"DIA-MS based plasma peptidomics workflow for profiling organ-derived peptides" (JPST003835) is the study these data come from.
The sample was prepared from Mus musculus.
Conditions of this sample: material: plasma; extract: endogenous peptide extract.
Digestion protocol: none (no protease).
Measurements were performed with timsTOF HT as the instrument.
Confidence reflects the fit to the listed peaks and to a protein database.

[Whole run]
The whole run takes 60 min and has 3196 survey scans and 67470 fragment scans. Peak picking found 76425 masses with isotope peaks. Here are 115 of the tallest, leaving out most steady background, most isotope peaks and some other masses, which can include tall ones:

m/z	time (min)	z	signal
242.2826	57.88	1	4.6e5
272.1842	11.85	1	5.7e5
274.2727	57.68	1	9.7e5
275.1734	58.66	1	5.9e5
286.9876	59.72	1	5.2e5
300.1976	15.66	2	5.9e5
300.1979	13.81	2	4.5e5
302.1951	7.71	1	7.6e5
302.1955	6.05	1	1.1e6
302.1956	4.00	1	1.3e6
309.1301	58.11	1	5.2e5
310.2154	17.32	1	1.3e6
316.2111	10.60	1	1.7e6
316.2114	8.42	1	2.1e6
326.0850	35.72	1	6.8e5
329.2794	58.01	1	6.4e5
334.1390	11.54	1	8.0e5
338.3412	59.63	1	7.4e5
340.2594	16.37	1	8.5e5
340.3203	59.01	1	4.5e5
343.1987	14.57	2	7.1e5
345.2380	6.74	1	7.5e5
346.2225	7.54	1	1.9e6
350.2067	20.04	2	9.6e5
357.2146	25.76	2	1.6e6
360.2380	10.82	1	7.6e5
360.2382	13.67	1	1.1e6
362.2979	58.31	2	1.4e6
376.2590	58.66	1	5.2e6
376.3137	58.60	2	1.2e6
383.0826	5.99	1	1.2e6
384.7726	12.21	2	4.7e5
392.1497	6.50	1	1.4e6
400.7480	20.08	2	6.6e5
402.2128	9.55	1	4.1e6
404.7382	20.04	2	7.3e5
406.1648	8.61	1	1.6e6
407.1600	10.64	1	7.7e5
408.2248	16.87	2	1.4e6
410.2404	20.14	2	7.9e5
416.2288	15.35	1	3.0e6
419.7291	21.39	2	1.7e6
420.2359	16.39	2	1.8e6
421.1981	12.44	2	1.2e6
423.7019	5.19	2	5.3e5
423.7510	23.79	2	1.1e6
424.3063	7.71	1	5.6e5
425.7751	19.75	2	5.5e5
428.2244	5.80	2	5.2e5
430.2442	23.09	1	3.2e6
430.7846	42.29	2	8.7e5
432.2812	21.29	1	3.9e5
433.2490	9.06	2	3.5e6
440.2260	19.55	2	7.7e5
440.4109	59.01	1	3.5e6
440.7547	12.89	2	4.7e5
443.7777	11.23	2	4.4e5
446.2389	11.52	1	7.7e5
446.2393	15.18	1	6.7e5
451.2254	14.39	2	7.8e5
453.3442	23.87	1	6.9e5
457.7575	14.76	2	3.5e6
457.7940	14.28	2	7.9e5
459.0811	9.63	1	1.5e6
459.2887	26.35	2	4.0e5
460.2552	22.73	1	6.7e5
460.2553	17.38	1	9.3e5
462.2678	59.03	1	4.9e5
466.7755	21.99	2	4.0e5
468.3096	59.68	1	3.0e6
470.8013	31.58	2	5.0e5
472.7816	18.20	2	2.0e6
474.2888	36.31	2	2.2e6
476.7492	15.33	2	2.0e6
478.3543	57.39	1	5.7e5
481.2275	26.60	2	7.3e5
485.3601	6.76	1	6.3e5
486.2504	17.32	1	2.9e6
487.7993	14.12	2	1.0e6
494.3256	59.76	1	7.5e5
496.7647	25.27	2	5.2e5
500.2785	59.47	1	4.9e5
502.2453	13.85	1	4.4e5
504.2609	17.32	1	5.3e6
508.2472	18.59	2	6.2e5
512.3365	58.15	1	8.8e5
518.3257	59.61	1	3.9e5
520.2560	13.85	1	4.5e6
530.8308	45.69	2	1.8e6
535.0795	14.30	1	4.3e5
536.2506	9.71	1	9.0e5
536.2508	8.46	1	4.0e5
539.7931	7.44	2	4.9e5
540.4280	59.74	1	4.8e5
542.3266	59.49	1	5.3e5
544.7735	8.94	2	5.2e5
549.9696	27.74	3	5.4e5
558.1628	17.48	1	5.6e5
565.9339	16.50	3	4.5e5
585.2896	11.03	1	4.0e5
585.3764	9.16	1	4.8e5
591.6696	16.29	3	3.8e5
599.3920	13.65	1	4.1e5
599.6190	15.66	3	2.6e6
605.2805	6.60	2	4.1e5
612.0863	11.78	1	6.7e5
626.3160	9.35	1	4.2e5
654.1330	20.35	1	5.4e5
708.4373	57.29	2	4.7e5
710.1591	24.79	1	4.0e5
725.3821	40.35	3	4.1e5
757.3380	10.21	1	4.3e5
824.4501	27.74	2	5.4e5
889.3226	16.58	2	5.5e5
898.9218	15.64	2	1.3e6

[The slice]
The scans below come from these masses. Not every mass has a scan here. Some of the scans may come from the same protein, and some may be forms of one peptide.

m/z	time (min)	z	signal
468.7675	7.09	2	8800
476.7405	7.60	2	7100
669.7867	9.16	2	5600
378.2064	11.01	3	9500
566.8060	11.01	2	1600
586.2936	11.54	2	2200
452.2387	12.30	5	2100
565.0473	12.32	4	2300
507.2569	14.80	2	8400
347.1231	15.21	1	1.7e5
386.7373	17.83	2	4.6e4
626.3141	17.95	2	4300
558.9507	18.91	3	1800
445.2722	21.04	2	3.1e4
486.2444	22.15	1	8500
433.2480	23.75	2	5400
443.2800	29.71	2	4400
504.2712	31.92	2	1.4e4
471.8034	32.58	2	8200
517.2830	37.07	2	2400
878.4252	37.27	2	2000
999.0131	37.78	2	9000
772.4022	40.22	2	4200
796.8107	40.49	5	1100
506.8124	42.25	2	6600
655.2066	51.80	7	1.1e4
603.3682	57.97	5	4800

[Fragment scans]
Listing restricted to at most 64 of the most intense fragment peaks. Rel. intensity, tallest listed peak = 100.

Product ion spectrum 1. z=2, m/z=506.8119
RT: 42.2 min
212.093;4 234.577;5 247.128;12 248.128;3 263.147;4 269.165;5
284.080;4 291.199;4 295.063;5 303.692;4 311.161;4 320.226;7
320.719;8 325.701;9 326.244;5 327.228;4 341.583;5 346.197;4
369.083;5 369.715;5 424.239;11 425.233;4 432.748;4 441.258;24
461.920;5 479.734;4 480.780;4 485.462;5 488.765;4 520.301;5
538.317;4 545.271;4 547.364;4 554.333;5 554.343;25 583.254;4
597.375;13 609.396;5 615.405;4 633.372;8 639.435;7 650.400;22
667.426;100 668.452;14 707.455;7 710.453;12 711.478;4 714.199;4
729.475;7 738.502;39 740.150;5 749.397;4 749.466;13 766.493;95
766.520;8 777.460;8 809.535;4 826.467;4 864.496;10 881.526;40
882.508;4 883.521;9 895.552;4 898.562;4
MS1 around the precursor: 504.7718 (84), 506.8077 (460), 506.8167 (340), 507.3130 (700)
What each peak is: 247.128 y2, 346.197 y3, 898.562 y8, 441.258 b4, 554.343 b5, 667.426 b6, 766.493 b7, 881.526 b8, 710.453 y6-18, 424.239 b4-17, 269.165 b5-17(2+), 650.400 b6-17, 325.701 b6-17(2+), 749.466 b7-17, 864.496 b8-17, 432.748 b8-17(2+), 738.502 a7, 326.244 LLV internal
Leading candidate: NGLRLLVDL
Confidence: 50%
Lower-ranked matches: NGIRILVDL - 50%
I/L variants: identical fragment masses.

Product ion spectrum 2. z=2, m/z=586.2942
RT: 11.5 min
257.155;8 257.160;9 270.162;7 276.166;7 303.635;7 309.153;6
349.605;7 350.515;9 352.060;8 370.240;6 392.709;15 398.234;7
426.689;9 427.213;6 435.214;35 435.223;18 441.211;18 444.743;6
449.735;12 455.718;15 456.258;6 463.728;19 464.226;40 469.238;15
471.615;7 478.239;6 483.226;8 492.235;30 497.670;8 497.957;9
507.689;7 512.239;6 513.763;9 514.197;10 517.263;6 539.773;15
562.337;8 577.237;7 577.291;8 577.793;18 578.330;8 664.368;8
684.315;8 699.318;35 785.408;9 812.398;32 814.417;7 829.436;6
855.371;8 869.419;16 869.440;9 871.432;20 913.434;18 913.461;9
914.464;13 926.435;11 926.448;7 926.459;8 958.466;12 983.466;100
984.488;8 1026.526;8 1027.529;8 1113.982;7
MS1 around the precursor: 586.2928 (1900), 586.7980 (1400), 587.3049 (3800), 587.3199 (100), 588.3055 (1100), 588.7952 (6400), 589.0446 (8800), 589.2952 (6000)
What each peak is: 699.318 b11, 812.398 b12, 869.419 b13, 435.214 b13(2+), 926.448 b14, 463.728 b14(2+), 983.466 b15, 492.235 b15(2+), 483.226 b15-18(2+), 539.773 b16-18(2+), 577.291 prec-18(2+)
Leading candidate: KGGGGGGGGGGLGGGLG
Confidence: 90%

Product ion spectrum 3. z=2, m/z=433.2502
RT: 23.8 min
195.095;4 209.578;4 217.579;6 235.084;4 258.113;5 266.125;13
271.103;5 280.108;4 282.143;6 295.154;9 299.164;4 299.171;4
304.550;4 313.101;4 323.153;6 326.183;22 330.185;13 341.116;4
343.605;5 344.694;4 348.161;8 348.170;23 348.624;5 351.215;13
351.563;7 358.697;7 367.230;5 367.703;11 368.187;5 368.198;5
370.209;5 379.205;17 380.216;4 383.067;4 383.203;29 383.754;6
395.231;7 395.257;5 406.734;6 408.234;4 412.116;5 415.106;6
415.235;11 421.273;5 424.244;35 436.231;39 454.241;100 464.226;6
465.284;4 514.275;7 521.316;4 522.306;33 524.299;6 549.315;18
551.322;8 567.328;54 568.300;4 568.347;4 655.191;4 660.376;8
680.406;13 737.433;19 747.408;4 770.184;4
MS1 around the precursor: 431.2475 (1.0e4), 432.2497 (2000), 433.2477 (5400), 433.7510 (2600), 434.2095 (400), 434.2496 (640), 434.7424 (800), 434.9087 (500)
What each peak is: 326.183 y3, 383.203 y4, 454.241 y5, 567.328 y6, 680.406 y7, 737.433 y8, 299.171 b3, 367.703 b8(2+), 282.143 b3-17, 395.231 b4-17, 465.284 b5-18, 522.306 b6-18, 330.185 b7-18(2+), 358.697 b8-18(2+), 424.244 prec-18(2+), 266.125 AGH internal
Leading candidate: QGLLAGHGL
Confidence: 99%

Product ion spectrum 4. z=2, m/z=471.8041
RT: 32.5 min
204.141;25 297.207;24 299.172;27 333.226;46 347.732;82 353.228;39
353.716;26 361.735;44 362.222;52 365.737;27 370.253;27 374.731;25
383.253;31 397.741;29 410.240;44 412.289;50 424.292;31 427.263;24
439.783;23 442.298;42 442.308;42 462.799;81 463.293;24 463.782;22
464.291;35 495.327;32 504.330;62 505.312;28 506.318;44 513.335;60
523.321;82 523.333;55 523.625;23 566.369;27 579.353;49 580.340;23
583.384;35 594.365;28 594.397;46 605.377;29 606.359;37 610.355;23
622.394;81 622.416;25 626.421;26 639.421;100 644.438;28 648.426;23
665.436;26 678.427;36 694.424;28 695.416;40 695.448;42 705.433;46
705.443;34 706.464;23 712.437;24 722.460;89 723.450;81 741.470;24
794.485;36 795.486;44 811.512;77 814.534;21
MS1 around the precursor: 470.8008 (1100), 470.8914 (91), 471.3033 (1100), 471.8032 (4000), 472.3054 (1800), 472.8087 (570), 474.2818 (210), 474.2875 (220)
What each peak is: 644.438 y6, 814.534 y8, 299.172 b3, 427.263 b4, 639.421 b6, 811.512 b8, 626.421 y6-18, 370.253 y7-18(2+), 410.240 b4-17, 523.321 b5-17, 622.394 b6-17, 722.460 b7-18, 723.450 b7-17, 361.735 b7-18(2+), 362.222 b7-17(2+), 794.485 b8-17, 397.741 b8-17(2+), 462.799 prec-18(2+), 463.293 prec-17(2+)
Leading candidate: QGLKLVTAL
Confidence: 98%

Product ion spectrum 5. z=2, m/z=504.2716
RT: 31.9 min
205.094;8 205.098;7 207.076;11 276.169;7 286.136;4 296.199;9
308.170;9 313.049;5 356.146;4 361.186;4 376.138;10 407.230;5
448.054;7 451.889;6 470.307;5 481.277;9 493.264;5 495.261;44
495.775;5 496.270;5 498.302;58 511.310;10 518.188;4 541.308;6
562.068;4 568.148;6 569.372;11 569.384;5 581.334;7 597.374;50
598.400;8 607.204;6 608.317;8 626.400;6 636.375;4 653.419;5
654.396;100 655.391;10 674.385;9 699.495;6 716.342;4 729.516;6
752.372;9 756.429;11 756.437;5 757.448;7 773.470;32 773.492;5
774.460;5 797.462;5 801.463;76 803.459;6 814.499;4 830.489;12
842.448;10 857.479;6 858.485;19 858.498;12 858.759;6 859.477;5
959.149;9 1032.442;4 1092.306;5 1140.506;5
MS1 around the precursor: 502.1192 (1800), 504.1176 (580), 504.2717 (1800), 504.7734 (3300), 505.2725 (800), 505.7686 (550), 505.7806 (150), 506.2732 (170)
What each peak is: 752.372 y7, 498.302 b4, 597.374 b5, 654.396 b6, 801.463 b7, 858.485 b8, 481.277 b4-17, 470.307 a4, 626.400 a6, 773.470 a7, 830.489 a8, 205.098 GF internal, 361.186 VGFG internal
Leading candidate: RVLEVGFGM
Confidence: 99%

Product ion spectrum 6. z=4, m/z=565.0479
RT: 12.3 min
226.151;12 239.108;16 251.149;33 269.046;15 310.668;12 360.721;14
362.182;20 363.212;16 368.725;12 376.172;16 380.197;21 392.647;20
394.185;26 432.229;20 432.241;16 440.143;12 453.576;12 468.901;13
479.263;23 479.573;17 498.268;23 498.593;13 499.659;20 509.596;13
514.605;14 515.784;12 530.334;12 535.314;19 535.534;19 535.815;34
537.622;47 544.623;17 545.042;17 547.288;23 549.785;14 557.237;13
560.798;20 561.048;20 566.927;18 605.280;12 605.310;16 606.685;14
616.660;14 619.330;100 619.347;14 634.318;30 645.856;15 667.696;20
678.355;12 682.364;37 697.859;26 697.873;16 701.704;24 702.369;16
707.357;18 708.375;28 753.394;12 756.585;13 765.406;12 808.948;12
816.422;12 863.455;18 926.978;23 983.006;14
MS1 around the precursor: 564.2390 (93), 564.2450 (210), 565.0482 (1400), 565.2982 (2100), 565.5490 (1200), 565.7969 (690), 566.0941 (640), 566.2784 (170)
What each peak is: 394.185 y3, 619.330 y5, 863.455 y7, 432.229 y7(2+), 816.422 y14(2+), 544.623 y14(3+), 251.149 b2, 380.197 b3, 479.263 b4, 605.310 b10(2+), 697.859 b12(2+), 667.696 b17(3+), 376.172 y3-18, 515.784 y9-18(2+), 362.182 b3-18, 560.798 prec-17(4+), 363.212 PKH internal, 682.364 PRNEGK internal, 561.048 prec-17(4+)+i
Leading candidate: HLEVFSPRNEGKPFPKHTH
Confidence: 99%

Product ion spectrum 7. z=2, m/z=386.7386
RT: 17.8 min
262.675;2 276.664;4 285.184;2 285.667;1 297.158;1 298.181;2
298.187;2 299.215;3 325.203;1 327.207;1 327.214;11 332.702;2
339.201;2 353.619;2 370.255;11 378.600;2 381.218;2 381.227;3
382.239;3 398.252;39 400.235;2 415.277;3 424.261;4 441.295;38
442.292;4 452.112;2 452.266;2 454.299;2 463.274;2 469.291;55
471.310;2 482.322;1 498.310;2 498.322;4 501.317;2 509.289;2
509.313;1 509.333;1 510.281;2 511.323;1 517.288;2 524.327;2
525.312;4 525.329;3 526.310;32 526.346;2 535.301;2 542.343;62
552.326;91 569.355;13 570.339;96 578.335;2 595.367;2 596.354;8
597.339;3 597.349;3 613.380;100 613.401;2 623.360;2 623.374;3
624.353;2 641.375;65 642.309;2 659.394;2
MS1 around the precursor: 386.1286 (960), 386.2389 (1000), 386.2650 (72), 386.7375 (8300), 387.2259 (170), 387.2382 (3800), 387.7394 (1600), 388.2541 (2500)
What each peak is: 327.214 b3, 398.252 b4, 469.291 b5, 570.339 b6, 641.375 b7, 381.227 b4-17, 452.266 b5-17, 552.326 b6-18, 276.664 b6-18(2+), 623.360 b7-18, 624.353 b7-17, 370.255 a4, 441.295 a5, 542.343 a6, 613.380 a7
Leading candidate: RGLAATAL
Confidence: 85%

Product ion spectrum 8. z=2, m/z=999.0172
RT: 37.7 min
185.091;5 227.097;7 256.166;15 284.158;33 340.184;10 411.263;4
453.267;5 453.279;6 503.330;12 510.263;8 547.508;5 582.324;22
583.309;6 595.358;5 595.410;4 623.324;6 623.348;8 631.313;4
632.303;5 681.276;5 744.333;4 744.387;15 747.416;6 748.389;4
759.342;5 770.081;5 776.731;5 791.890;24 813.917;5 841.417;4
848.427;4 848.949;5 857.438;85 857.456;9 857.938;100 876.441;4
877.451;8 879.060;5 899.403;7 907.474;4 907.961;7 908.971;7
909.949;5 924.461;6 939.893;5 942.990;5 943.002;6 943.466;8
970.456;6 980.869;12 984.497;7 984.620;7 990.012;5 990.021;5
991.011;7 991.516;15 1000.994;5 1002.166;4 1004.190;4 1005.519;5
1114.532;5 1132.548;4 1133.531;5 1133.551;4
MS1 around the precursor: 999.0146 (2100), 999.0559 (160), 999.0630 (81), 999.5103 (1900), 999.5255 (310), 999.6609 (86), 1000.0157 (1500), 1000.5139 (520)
What each peak is: 503.330 y4, 876.441 y7, 1132.548 y9, 631.313 y10(2+), 744.387 y12(2+), 857.438 y14(2+), 185.091 b2, 284.158 b3, 510.263 b5, 623.348 b6, 1114.532 y9-18, 848.427 y14-18(2+), 924.461 b16-18(2+), 256.166 a3, 990.012 prec-18(2+), 340.184 PEL internal, 453.267 PELL internal, 857.938 y14(2+)+i, 1133.551 y9+i
Leading candidate: [Acetyl]-AAVPELLEQQEEDRSKL
Confidence: 99%

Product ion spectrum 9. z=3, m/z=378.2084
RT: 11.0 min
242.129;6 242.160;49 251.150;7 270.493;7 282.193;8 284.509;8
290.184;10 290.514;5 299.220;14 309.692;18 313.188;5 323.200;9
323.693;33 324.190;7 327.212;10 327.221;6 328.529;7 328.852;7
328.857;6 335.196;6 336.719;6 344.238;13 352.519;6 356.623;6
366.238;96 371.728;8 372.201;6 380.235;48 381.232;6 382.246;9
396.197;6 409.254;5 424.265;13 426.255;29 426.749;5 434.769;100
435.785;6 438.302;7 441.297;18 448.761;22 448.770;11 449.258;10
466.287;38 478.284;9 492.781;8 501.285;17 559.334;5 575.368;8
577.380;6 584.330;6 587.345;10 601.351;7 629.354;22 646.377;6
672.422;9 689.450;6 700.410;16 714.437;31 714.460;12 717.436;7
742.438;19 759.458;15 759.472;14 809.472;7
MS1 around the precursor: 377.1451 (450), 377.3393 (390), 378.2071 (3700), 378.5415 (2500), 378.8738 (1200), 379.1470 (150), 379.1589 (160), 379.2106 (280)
What each peak is: 327.212 b3, 242.160 b4(2+), 646.377 b5, 323.693 b5(2+), 759.458 b6, 380.235 b6(2+), 448.761 b7(2+), 466.287 b4-17, 629.354 b5-17, 742.438 b6-17, 299.220 a3, 372.201 prec-18(3+)
Leading candidate: RGLRYIHSM
Confidence: 95%

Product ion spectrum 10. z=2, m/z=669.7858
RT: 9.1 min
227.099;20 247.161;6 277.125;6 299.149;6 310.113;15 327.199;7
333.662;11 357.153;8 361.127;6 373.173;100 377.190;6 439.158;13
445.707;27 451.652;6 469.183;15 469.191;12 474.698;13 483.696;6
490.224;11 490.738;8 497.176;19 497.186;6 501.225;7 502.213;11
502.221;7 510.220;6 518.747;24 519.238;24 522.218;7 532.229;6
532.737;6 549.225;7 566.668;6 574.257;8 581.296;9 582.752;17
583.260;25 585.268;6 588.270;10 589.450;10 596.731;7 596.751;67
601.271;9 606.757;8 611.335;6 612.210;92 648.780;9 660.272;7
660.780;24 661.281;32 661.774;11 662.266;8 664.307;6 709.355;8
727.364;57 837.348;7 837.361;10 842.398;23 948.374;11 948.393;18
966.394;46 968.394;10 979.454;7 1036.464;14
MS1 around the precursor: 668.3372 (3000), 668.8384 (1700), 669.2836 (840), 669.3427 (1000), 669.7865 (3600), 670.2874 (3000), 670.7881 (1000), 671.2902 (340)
What each peak is: 373.173 y3, 502.213 y4, 727.364 y6, 842.398 y7, 979.454 y8, 490.224 y8(2+), 1036.464 y9, 518.747 y9(2+), 583.260 y10(2+), 497.186 b4, 612.210 b5, 837.361 b7, 966.394 b8, 483.696 b8(2+), 532.229 b9(2+), 596.751 b10(2+), 709.355 y6-18, 510.220 y9-17(2+), 574.257 y10-18(2+), 948.393 b8-18, 474.698 b8-18(2+), 469.191 a4, 660.780 prec-18(2+), 661.281 prec-17(2+), 310.113 GHD internal, 439.158 EGHD internal, 581.296 PKEPE internal
Leading candidate: [Acetyl]-MEGHDPKEPEQ
Confidence: 99%

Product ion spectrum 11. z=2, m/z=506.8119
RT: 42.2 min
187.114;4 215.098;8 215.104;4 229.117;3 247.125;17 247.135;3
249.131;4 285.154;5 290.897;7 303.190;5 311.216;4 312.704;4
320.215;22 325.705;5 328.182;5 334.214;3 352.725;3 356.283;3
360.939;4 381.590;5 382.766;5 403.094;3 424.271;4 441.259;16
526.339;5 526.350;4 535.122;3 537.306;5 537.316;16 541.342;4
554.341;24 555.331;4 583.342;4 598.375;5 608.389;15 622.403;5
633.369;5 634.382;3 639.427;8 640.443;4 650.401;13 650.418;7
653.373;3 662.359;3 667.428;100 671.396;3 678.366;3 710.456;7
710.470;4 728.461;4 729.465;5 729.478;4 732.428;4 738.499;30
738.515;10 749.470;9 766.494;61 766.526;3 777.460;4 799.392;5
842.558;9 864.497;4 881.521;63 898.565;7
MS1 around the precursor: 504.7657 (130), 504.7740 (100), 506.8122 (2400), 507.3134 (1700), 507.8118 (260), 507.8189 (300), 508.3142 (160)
What each peak is: 247.125 y2, 728.461 y6, 898.565 y8, 285.154 b3, 441.259 b4, 554.341 b5, 667.428 b6, 334.214 b6(2+), 766.494 b7, 881.521 b8, 229.117 y2-18, 328.182 y3-18, 710.456 y6-18, 537.316 b5-17, 650.401 b6-17, 325.705 b6-17(2+), 749.470 b7-17, 864.497 b8-17, 639.427 a6, 738.499 a7
Leading candidate: NGLRLLVDL
Confidence: 50%
Lower-ranked matches: NGIRILVDL - 50%
I/L variants: identical fragment masses.

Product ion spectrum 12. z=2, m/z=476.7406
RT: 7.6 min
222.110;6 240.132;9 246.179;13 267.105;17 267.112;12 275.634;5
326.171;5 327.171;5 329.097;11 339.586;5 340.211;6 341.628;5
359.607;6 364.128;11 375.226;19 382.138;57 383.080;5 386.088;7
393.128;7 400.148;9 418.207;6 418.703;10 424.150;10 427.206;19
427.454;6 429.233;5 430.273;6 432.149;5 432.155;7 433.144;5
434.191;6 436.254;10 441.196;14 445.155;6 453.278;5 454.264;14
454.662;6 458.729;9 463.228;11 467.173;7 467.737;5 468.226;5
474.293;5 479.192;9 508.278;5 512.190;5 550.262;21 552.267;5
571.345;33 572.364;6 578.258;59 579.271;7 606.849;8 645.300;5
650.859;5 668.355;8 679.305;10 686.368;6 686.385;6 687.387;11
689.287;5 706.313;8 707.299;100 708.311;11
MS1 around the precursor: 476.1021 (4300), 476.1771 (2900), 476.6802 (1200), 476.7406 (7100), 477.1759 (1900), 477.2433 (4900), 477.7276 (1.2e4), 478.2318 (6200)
What each peak is: 246.179 y2, 375.226 y3, 474.293 y4, 571.345 y5, 686.368 y6, 267.112 b2, 382.138 b3, 479.192 b4, 578.258 b5, 707.299 b6, 418.207 b7(2+), 668.355 y6-18, 364.128 b3-18, 689.287 b6-18, 550.262 a5, 679.305 a6, 467.737 prec-18(2+), 468.226 prec-17(2+), 326.171 PVE internal, 441.196 EDPV internal, 454.264 PVEK internal
Leading candidate: HEDPVEKV
Confidence: 99%

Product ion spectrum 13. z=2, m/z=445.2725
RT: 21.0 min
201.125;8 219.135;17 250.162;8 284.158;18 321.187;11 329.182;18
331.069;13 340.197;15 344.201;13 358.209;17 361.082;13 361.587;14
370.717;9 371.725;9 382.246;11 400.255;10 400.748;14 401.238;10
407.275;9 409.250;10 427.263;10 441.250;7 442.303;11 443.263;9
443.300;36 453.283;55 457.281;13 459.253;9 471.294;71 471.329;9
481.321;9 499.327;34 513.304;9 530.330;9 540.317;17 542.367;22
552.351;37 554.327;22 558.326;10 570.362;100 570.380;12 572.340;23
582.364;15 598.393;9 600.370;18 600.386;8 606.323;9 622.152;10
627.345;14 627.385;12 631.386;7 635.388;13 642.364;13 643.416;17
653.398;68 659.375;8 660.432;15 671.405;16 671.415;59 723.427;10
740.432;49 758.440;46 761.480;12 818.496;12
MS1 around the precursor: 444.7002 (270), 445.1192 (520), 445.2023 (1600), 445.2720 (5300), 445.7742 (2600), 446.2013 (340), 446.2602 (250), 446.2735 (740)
What each peak is: 219.135 y2, 660.432 y6, 761.480 y7, 818.496 y8, 358.209 b4, 471.294 b5, 570.362 b6, 671.405 b7, 758.440 b8, 201.125 y2-18, 401.238 y4-18, 400.748 y8-18(2+), 340.197 b4-18, 453.283 b5-18, 552.351 b6-18, 653.398 b7-18, 740.432 b8-18, 370.717 b8-18(2+), 443.300 a5, 542.367 a6, 643.416 a7, 400.255 GTKL internal, 442.303 TKLV internal
Leading candidate: AGTKLVTSL
Confidence: 99%

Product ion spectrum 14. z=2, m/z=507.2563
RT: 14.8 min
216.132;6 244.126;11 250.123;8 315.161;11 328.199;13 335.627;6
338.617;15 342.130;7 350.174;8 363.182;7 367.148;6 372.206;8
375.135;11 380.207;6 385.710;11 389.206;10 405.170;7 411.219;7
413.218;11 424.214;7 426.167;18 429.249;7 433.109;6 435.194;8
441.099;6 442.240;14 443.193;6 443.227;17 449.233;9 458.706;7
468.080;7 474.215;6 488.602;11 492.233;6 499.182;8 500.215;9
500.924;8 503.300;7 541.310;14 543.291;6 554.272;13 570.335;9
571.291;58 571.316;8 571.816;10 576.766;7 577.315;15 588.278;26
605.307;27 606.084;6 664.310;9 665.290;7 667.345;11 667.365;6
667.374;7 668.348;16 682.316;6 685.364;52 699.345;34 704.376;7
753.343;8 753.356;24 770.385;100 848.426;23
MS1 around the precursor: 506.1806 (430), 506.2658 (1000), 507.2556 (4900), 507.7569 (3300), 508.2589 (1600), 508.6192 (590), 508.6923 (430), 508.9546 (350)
What each peak is: 443.193 y3, 571.291 y4, 699.345 y5, 350.174 y5(2+), 770.385 y6, 244.126 b3, 315.161 b4, 443.227 b5, 571.316 b6, 685.364 b7, 848.426 b8, 426.167 y3-17, 554.272 y4-17, 682.316 y5-17, 753.356 y6-17, 667.345 b7-18, 668.348 b7-17, 216.132 a3, 328.199 AQK internal, 442.240 AQKN internal
Leading candidate: SGVAQKNYF
Confidence: 99%

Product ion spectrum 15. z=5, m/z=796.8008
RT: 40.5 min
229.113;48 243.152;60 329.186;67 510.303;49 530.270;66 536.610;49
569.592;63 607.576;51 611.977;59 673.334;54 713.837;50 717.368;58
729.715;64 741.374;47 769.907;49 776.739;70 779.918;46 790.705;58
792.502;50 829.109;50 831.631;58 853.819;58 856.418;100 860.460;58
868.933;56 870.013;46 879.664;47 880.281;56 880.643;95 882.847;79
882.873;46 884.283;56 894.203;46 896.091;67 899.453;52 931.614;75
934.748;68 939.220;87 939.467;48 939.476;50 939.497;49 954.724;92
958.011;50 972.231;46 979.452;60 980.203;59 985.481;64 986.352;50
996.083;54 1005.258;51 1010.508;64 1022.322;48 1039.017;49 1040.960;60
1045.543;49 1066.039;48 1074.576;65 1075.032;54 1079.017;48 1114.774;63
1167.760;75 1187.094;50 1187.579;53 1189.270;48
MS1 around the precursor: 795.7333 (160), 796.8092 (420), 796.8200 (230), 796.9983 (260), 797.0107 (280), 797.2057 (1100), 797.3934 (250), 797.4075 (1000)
What each peak is: none made
Leading candidate: unassigned

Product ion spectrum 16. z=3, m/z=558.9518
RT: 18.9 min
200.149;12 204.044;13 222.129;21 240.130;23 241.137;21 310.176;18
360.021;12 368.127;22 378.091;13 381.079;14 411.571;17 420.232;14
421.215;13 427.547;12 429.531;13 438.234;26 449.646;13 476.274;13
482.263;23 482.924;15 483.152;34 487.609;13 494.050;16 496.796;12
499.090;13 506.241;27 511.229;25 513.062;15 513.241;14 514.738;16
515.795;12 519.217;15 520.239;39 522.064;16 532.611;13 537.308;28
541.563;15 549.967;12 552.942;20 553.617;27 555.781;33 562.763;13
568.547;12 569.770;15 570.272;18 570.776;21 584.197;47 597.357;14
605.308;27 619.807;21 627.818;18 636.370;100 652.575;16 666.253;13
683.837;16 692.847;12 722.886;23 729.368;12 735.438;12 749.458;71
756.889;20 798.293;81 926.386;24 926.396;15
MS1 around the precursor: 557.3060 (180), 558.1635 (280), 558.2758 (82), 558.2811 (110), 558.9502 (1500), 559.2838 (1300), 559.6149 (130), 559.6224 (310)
What each peak is: 310.176 y2, 438.234 y3, 537.308 y4, 636.370 y5, 749.458 y6, 496.796 y8(2+), 722.886 y12(2+), 482.263 y12(3+), 368.127 b3, 483.152 b4, 584.197 b5, 798.293 b7, 926.386 b8, 520.239 b9(2+), 569.770 b10(2+), 421.215 y3-17, 511.229 b9-18(2+), 552.942 prec-18(3+), 570.272 b10(2+)+i, 570.776 b10(2+)+2i
Leading candidate: DDHDTVDKIVVQKY
Confidence: 99%

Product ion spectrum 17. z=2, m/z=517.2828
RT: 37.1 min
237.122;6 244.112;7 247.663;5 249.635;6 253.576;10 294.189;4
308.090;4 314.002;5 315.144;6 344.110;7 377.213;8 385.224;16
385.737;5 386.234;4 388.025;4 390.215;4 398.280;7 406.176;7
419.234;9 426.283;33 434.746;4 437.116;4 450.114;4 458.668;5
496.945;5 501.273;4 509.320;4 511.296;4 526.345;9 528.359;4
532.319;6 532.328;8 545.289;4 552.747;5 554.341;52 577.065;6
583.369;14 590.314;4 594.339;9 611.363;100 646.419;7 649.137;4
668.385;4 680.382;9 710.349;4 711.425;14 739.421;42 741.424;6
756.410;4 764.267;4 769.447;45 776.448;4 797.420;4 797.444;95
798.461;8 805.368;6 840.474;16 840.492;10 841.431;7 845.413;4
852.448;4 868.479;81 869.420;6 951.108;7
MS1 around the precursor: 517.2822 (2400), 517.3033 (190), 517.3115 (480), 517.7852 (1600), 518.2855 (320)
What each peak is: 237.122 y2, 426.283 b4, 554.341 b5, 611.363 b6, 797.444 b7, 868.479 b8, 434.746 b8(2+), 594.339 b6-17, 390.215 b7-18(2+), 526.345 a5, 583.369 a6, 769.447 a7, 315.144 GWA internal
Leading candidate: RGVLQGWAF
Confidence: 98%

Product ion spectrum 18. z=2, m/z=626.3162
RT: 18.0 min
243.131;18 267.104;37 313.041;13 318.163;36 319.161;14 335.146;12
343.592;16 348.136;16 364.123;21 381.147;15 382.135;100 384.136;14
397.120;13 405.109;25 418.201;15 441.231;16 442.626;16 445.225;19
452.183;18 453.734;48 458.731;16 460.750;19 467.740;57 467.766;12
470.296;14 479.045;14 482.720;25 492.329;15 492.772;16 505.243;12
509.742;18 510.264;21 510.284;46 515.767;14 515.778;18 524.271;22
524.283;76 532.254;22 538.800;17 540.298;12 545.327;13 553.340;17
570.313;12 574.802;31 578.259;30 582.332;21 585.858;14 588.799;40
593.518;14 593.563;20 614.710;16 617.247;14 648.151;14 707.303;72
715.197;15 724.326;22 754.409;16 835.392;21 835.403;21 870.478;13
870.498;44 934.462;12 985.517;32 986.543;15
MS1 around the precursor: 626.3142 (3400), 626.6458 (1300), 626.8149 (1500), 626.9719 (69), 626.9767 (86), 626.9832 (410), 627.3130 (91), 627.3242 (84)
Against scan 12, the neutral mass is about 299.15 Da heavier. Recurring here: scan 12's b2, b3, b5, b6 and b7(2+). Moved by the same mass: that scan's y2 to 545.327 (y5 here), y5 to 870.498 (y8 here), y6 to 985.517 (y9 here).
What each peak is: 318.163 y3, 545.327 y5, 870.498 y8, 985.517 y9, 267.104 b2, 382.135 b3, 578.259 b5, 707.303 b6, 835.392 b7, 418.201 b7(2+), 934.462 b8, 467.740 b8(2+), 524.271 b9(2+), 588.799 b10(2+), 364.123 b3-18, 458.731 b8-18(2+), 515.767 b9-17(2+), 470.296 EKVI internal
Leading candidate: HEDPVEKVIEG
Confidence: 99%

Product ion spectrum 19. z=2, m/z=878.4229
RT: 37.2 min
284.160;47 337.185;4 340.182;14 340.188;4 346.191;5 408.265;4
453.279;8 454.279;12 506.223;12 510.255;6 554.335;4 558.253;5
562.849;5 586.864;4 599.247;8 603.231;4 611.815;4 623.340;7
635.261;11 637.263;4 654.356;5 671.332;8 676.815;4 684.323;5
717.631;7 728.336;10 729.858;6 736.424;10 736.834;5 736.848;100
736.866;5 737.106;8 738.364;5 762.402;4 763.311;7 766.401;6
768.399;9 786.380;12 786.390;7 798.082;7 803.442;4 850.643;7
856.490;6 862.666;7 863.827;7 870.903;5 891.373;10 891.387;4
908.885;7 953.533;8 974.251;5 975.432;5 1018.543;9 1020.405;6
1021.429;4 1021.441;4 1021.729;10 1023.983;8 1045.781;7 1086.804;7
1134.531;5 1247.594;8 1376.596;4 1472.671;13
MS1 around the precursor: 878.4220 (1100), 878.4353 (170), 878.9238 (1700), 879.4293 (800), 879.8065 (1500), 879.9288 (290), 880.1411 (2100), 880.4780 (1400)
Relative to scan 8, the neutral mass is about 241.19 Da lighter. The peaks in common include that scan's b3, b5 and b6. Shifted by that mass, divided by the ion's charge: scan 8's y7 to 635.261 (y5 here), y14(2+) to 736.848 (y12(2+) here).
What each peak is: 506.223 y4, 635.261 y5, 763.311 y6, 891.387 y7, 1020.405 y8, 1472.671 y12, 736.848 y12(2+), 786.380 y13(2+), 284.160 b3, 510.255 b5, 623.340 b6, 736.424 b7, 558.253 y9-18(2+), 728.336 y12-17(2+), 340.188 PEL internal
Leading candidate: [Acetyl]-AAVPELLEQQEEDRS
Confidence: 99%

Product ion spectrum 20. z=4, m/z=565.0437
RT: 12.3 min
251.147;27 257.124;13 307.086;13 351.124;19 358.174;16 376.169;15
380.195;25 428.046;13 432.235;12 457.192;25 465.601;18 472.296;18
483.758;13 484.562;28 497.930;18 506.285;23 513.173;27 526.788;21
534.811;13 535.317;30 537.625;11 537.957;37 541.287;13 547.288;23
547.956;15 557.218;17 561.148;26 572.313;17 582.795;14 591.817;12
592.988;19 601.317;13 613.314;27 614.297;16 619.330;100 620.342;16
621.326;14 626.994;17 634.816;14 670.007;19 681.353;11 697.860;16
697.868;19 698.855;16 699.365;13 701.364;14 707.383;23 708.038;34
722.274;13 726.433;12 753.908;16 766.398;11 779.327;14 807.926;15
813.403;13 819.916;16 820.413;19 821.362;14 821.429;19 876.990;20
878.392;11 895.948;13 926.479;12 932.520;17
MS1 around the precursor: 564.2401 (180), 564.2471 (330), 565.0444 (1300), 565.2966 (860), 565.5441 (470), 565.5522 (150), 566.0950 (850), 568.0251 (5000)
The same precursor as scan 6 and at about the same time. Shared peaks include that scan's b2, b3, b12(2+), y5 and y7(2+).
What each peak is: 257.124 y2, 619.330 y5, 766.398 y6, 432.235 y7(2+), 707.383 y18(3+), 251.147 b2, 380.195 b3, 483.758 b8(2+), 697.860 b12(2+), 497.930 b13(3+), 819.916 b14(2+), 701.364 b18(3+), 376.169 y3-18, 601.317 y5-18, 807.926 y14-17(2+), 820.413 b14(2+)+i
Leading candidate: HLEVFSPRNEGKPFPKHTH
Confidence: 99%

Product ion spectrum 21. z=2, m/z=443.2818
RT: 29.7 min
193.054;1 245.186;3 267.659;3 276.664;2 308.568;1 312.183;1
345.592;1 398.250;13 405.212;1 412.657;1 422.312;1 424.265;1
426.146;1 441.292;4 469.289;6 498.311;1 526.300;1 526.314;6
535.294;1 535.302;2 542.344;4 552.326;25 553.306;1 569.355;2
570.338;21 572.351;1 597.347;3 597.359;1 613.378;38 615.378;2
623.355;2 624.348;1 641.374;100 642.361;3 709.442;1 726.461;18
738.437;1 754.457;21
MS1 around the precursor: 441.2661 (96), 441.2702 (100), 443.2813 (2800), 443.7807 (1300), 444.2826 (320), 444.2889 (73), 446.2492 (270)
Relative to scan 7, the neutral mass is about 113.09 Da heavier. The peaks in common include scan 7's b4, b5, b6 and b7.
What each peak is: 245.186 y2, 398.250 b4, 469.289 b5, 570.338 b6, 641.374 b7, 754.457 b8, 552.326 b6-18, 553.306 b6-17, 276.664 b6-18(2+), 624.348 b7-17, 312.183 b7-18(2+), 441.292 a5, 542.344 a6, 613.378 a7, 726.461 a8
Leading candidate: RGLAATALL
Confidence: 90%

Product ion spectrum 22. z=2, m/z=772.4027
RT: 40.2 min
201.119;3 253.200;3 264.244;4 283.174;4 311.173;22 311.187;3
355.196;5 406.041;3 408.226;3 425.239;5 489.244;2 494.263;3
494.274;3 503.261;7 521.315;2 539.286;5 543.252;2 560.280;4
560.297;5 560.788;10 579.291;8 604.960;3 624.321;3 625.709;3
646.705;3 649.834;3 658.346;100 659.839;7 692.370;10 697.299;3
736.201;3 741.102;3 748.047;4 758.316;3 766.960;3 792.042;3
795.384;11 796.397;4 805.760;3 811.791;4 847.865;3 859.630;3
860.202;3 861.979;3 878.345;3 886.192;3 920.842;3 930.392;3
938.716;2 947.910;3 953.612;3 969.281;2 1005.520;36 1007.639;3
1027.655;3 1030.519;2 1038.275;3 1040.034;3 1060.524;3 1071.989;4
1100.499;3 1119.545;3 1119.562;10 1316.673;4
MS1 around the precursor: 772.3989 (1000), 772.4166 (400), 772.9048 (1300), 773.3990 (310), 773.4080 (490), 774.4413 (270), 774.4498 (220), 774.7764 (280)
What each peak is: 579.291 y5, 692.370 y6, 795.384 y7, 1005.520 y9, 503.261 y9(2+), 1119.562 y10, 560.280 y10(2+), 658.346 y12(2+), 425.239 b4, 539.286 b5, 494.263 y9-18(2+), 649.834 y12-17(2+), 201.119 a2, 311.173 PVN internal, 408.226 PVNP internal, 624.321 PVNPLC internal
Leading candidate: DIPVNPLCIYRSPG
Confidence: 90%

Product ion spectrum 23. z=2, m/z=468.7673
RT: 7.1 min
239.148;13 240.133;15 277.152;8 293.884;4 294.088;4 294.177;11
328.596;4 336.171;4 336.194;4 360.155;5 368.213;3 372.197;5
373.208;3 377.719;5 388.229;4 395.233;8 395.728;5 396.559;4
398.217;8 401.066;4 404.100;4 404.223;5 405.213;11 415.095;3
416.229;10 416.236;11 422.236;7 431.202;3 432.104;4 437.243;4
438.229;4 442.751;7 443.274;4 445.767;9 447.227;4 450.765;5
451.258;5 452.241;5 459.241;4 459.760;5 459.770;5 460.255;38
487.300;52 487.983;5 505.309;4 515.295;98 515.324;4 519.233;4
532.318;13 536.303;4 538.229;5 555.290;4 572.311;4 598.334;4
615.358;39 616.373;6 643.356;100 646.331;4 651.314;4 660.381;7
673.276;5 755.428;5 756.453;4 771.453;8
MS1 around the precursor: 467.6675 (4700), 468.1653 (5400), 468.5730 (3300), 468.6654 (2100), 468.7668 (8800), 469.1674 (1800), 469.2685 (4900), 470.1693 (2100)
What each peak is: 294.177 y2, 422.236 y3, 416.229 b4, 515.295 b5, 643.356 b6, 771.453 b7, 277.152 y2-17, 405.213 y3-17, 398.217 b4-18, 377.719 b7-17(2+), 388.229 a4, 487.300 a5, 615.358 a6, 459.760 prec-18(2+), 460.255 prec-17(2+)
Leading candidate: RGTTVQKF
Confidence: 95%

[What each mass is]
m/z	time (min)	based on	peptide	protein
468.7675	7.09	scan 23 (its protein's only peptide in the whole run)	RGTTVQKF	Dipk1a (rests on one peptide)
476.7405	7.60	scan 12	HEDPVEKV	Sbsn
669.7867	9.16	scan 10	[Acetyl]-MEGHDPKEPEQ	Heterogeneous nuclear ribonucleoprotein A3 (B2RXM2)
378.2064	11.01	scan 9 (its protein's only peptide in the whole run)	RGLRYIHSM	Wee1 (rests on one peptide)
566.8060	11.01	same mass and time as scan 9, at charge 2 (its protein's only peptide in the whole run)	RGLRYIHSM	Wee1 (rests on one peptide)
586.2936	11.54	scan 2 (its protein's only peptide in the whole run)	KGGGGGGGGGGLGGGLG	Capns1 (rests on one peptide)
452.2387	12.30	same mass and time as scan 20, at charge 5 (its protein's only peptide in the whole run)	HLEVFSPRNEGKPFPKHTH	Dsg2 (rests on one peptide)
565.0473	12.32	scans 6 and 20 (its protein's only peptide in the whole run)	HLEVFSPRNEGKPFPKHTH	Dsg2 (rests on one peptide)
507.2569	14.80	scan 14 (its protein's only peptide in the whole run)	SGVAQKNYF	Fbxo25 (rests on one peptide)
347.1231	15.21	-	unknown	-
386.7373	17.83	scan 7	RGLAATAL	Pnrc1
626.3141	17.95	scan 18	HEDPVEKVIEG	Sbsn
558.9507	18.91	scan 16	DDHDTVDKIVVQKY	Heterogeneous nuclear ribonucleoprotein A3 (B2RXM2)
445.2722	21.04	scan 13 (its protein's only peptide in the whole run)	AGTKLVTSL	Virma (rests on one peptide)
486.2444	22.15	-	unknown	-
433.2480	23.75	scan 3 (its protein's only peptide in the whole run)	QGLLAGHGL	Gltpd2 (rests on one peptide)
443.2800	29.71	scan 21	RGLAATALL	Pnrc1
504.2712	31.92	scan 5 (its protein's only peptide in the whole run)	RVLEVGFGM	Gamt (rests on one peptide)
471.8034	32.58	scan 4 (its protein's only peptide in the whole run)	QGLKLVTAL	Dtymk (rests on one peptide)
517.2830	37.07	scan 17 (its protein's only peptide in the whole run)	RGVLQGWAF	Hemk1 (rests on one peptide)
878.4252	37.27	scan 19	[Acetyl]-AAVPELLEQQEEDRS	Snx5
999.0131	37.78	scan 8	[Acetyl]-AAVPELLEQQEEDRSKL	Snx5
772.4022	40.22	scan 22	DIPVNPLCIYRSPG	Serpinc1
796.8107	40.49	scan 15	unknown	-
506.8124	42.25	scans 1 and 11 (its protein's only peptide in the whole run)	NGLRLLVDL (I or L uncertain)	Nol9 (rests on one peptide)
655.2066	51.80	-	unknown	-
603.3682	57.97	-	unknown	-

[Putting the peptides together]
- Scans 7 and 21: 2 peptides of Proline-rich nuclear receptor coactivator 1 (Pnrc1, Q3TWH3). These scans cover residues 133-141 of its 297 residues.
- Scans 8 and 19: 2 peptides of Sorting nexin-5 (Snx5, Q9D8U8). These scans cover residues 2-18 of its 404 residues.
- Scans 10 and 16: 2 peptides of Heterogeneous nuclear ribonucleoprotein A3 (Gm6793, B2RXM2). These scans cover residues 1-11 and 153-166 of its 351 residues.
- Scans 12 and 18: 2 peptides of Suprabasin (Sbsn, Q8CIT9). These scans cover residues 25-35 of its 700 residues.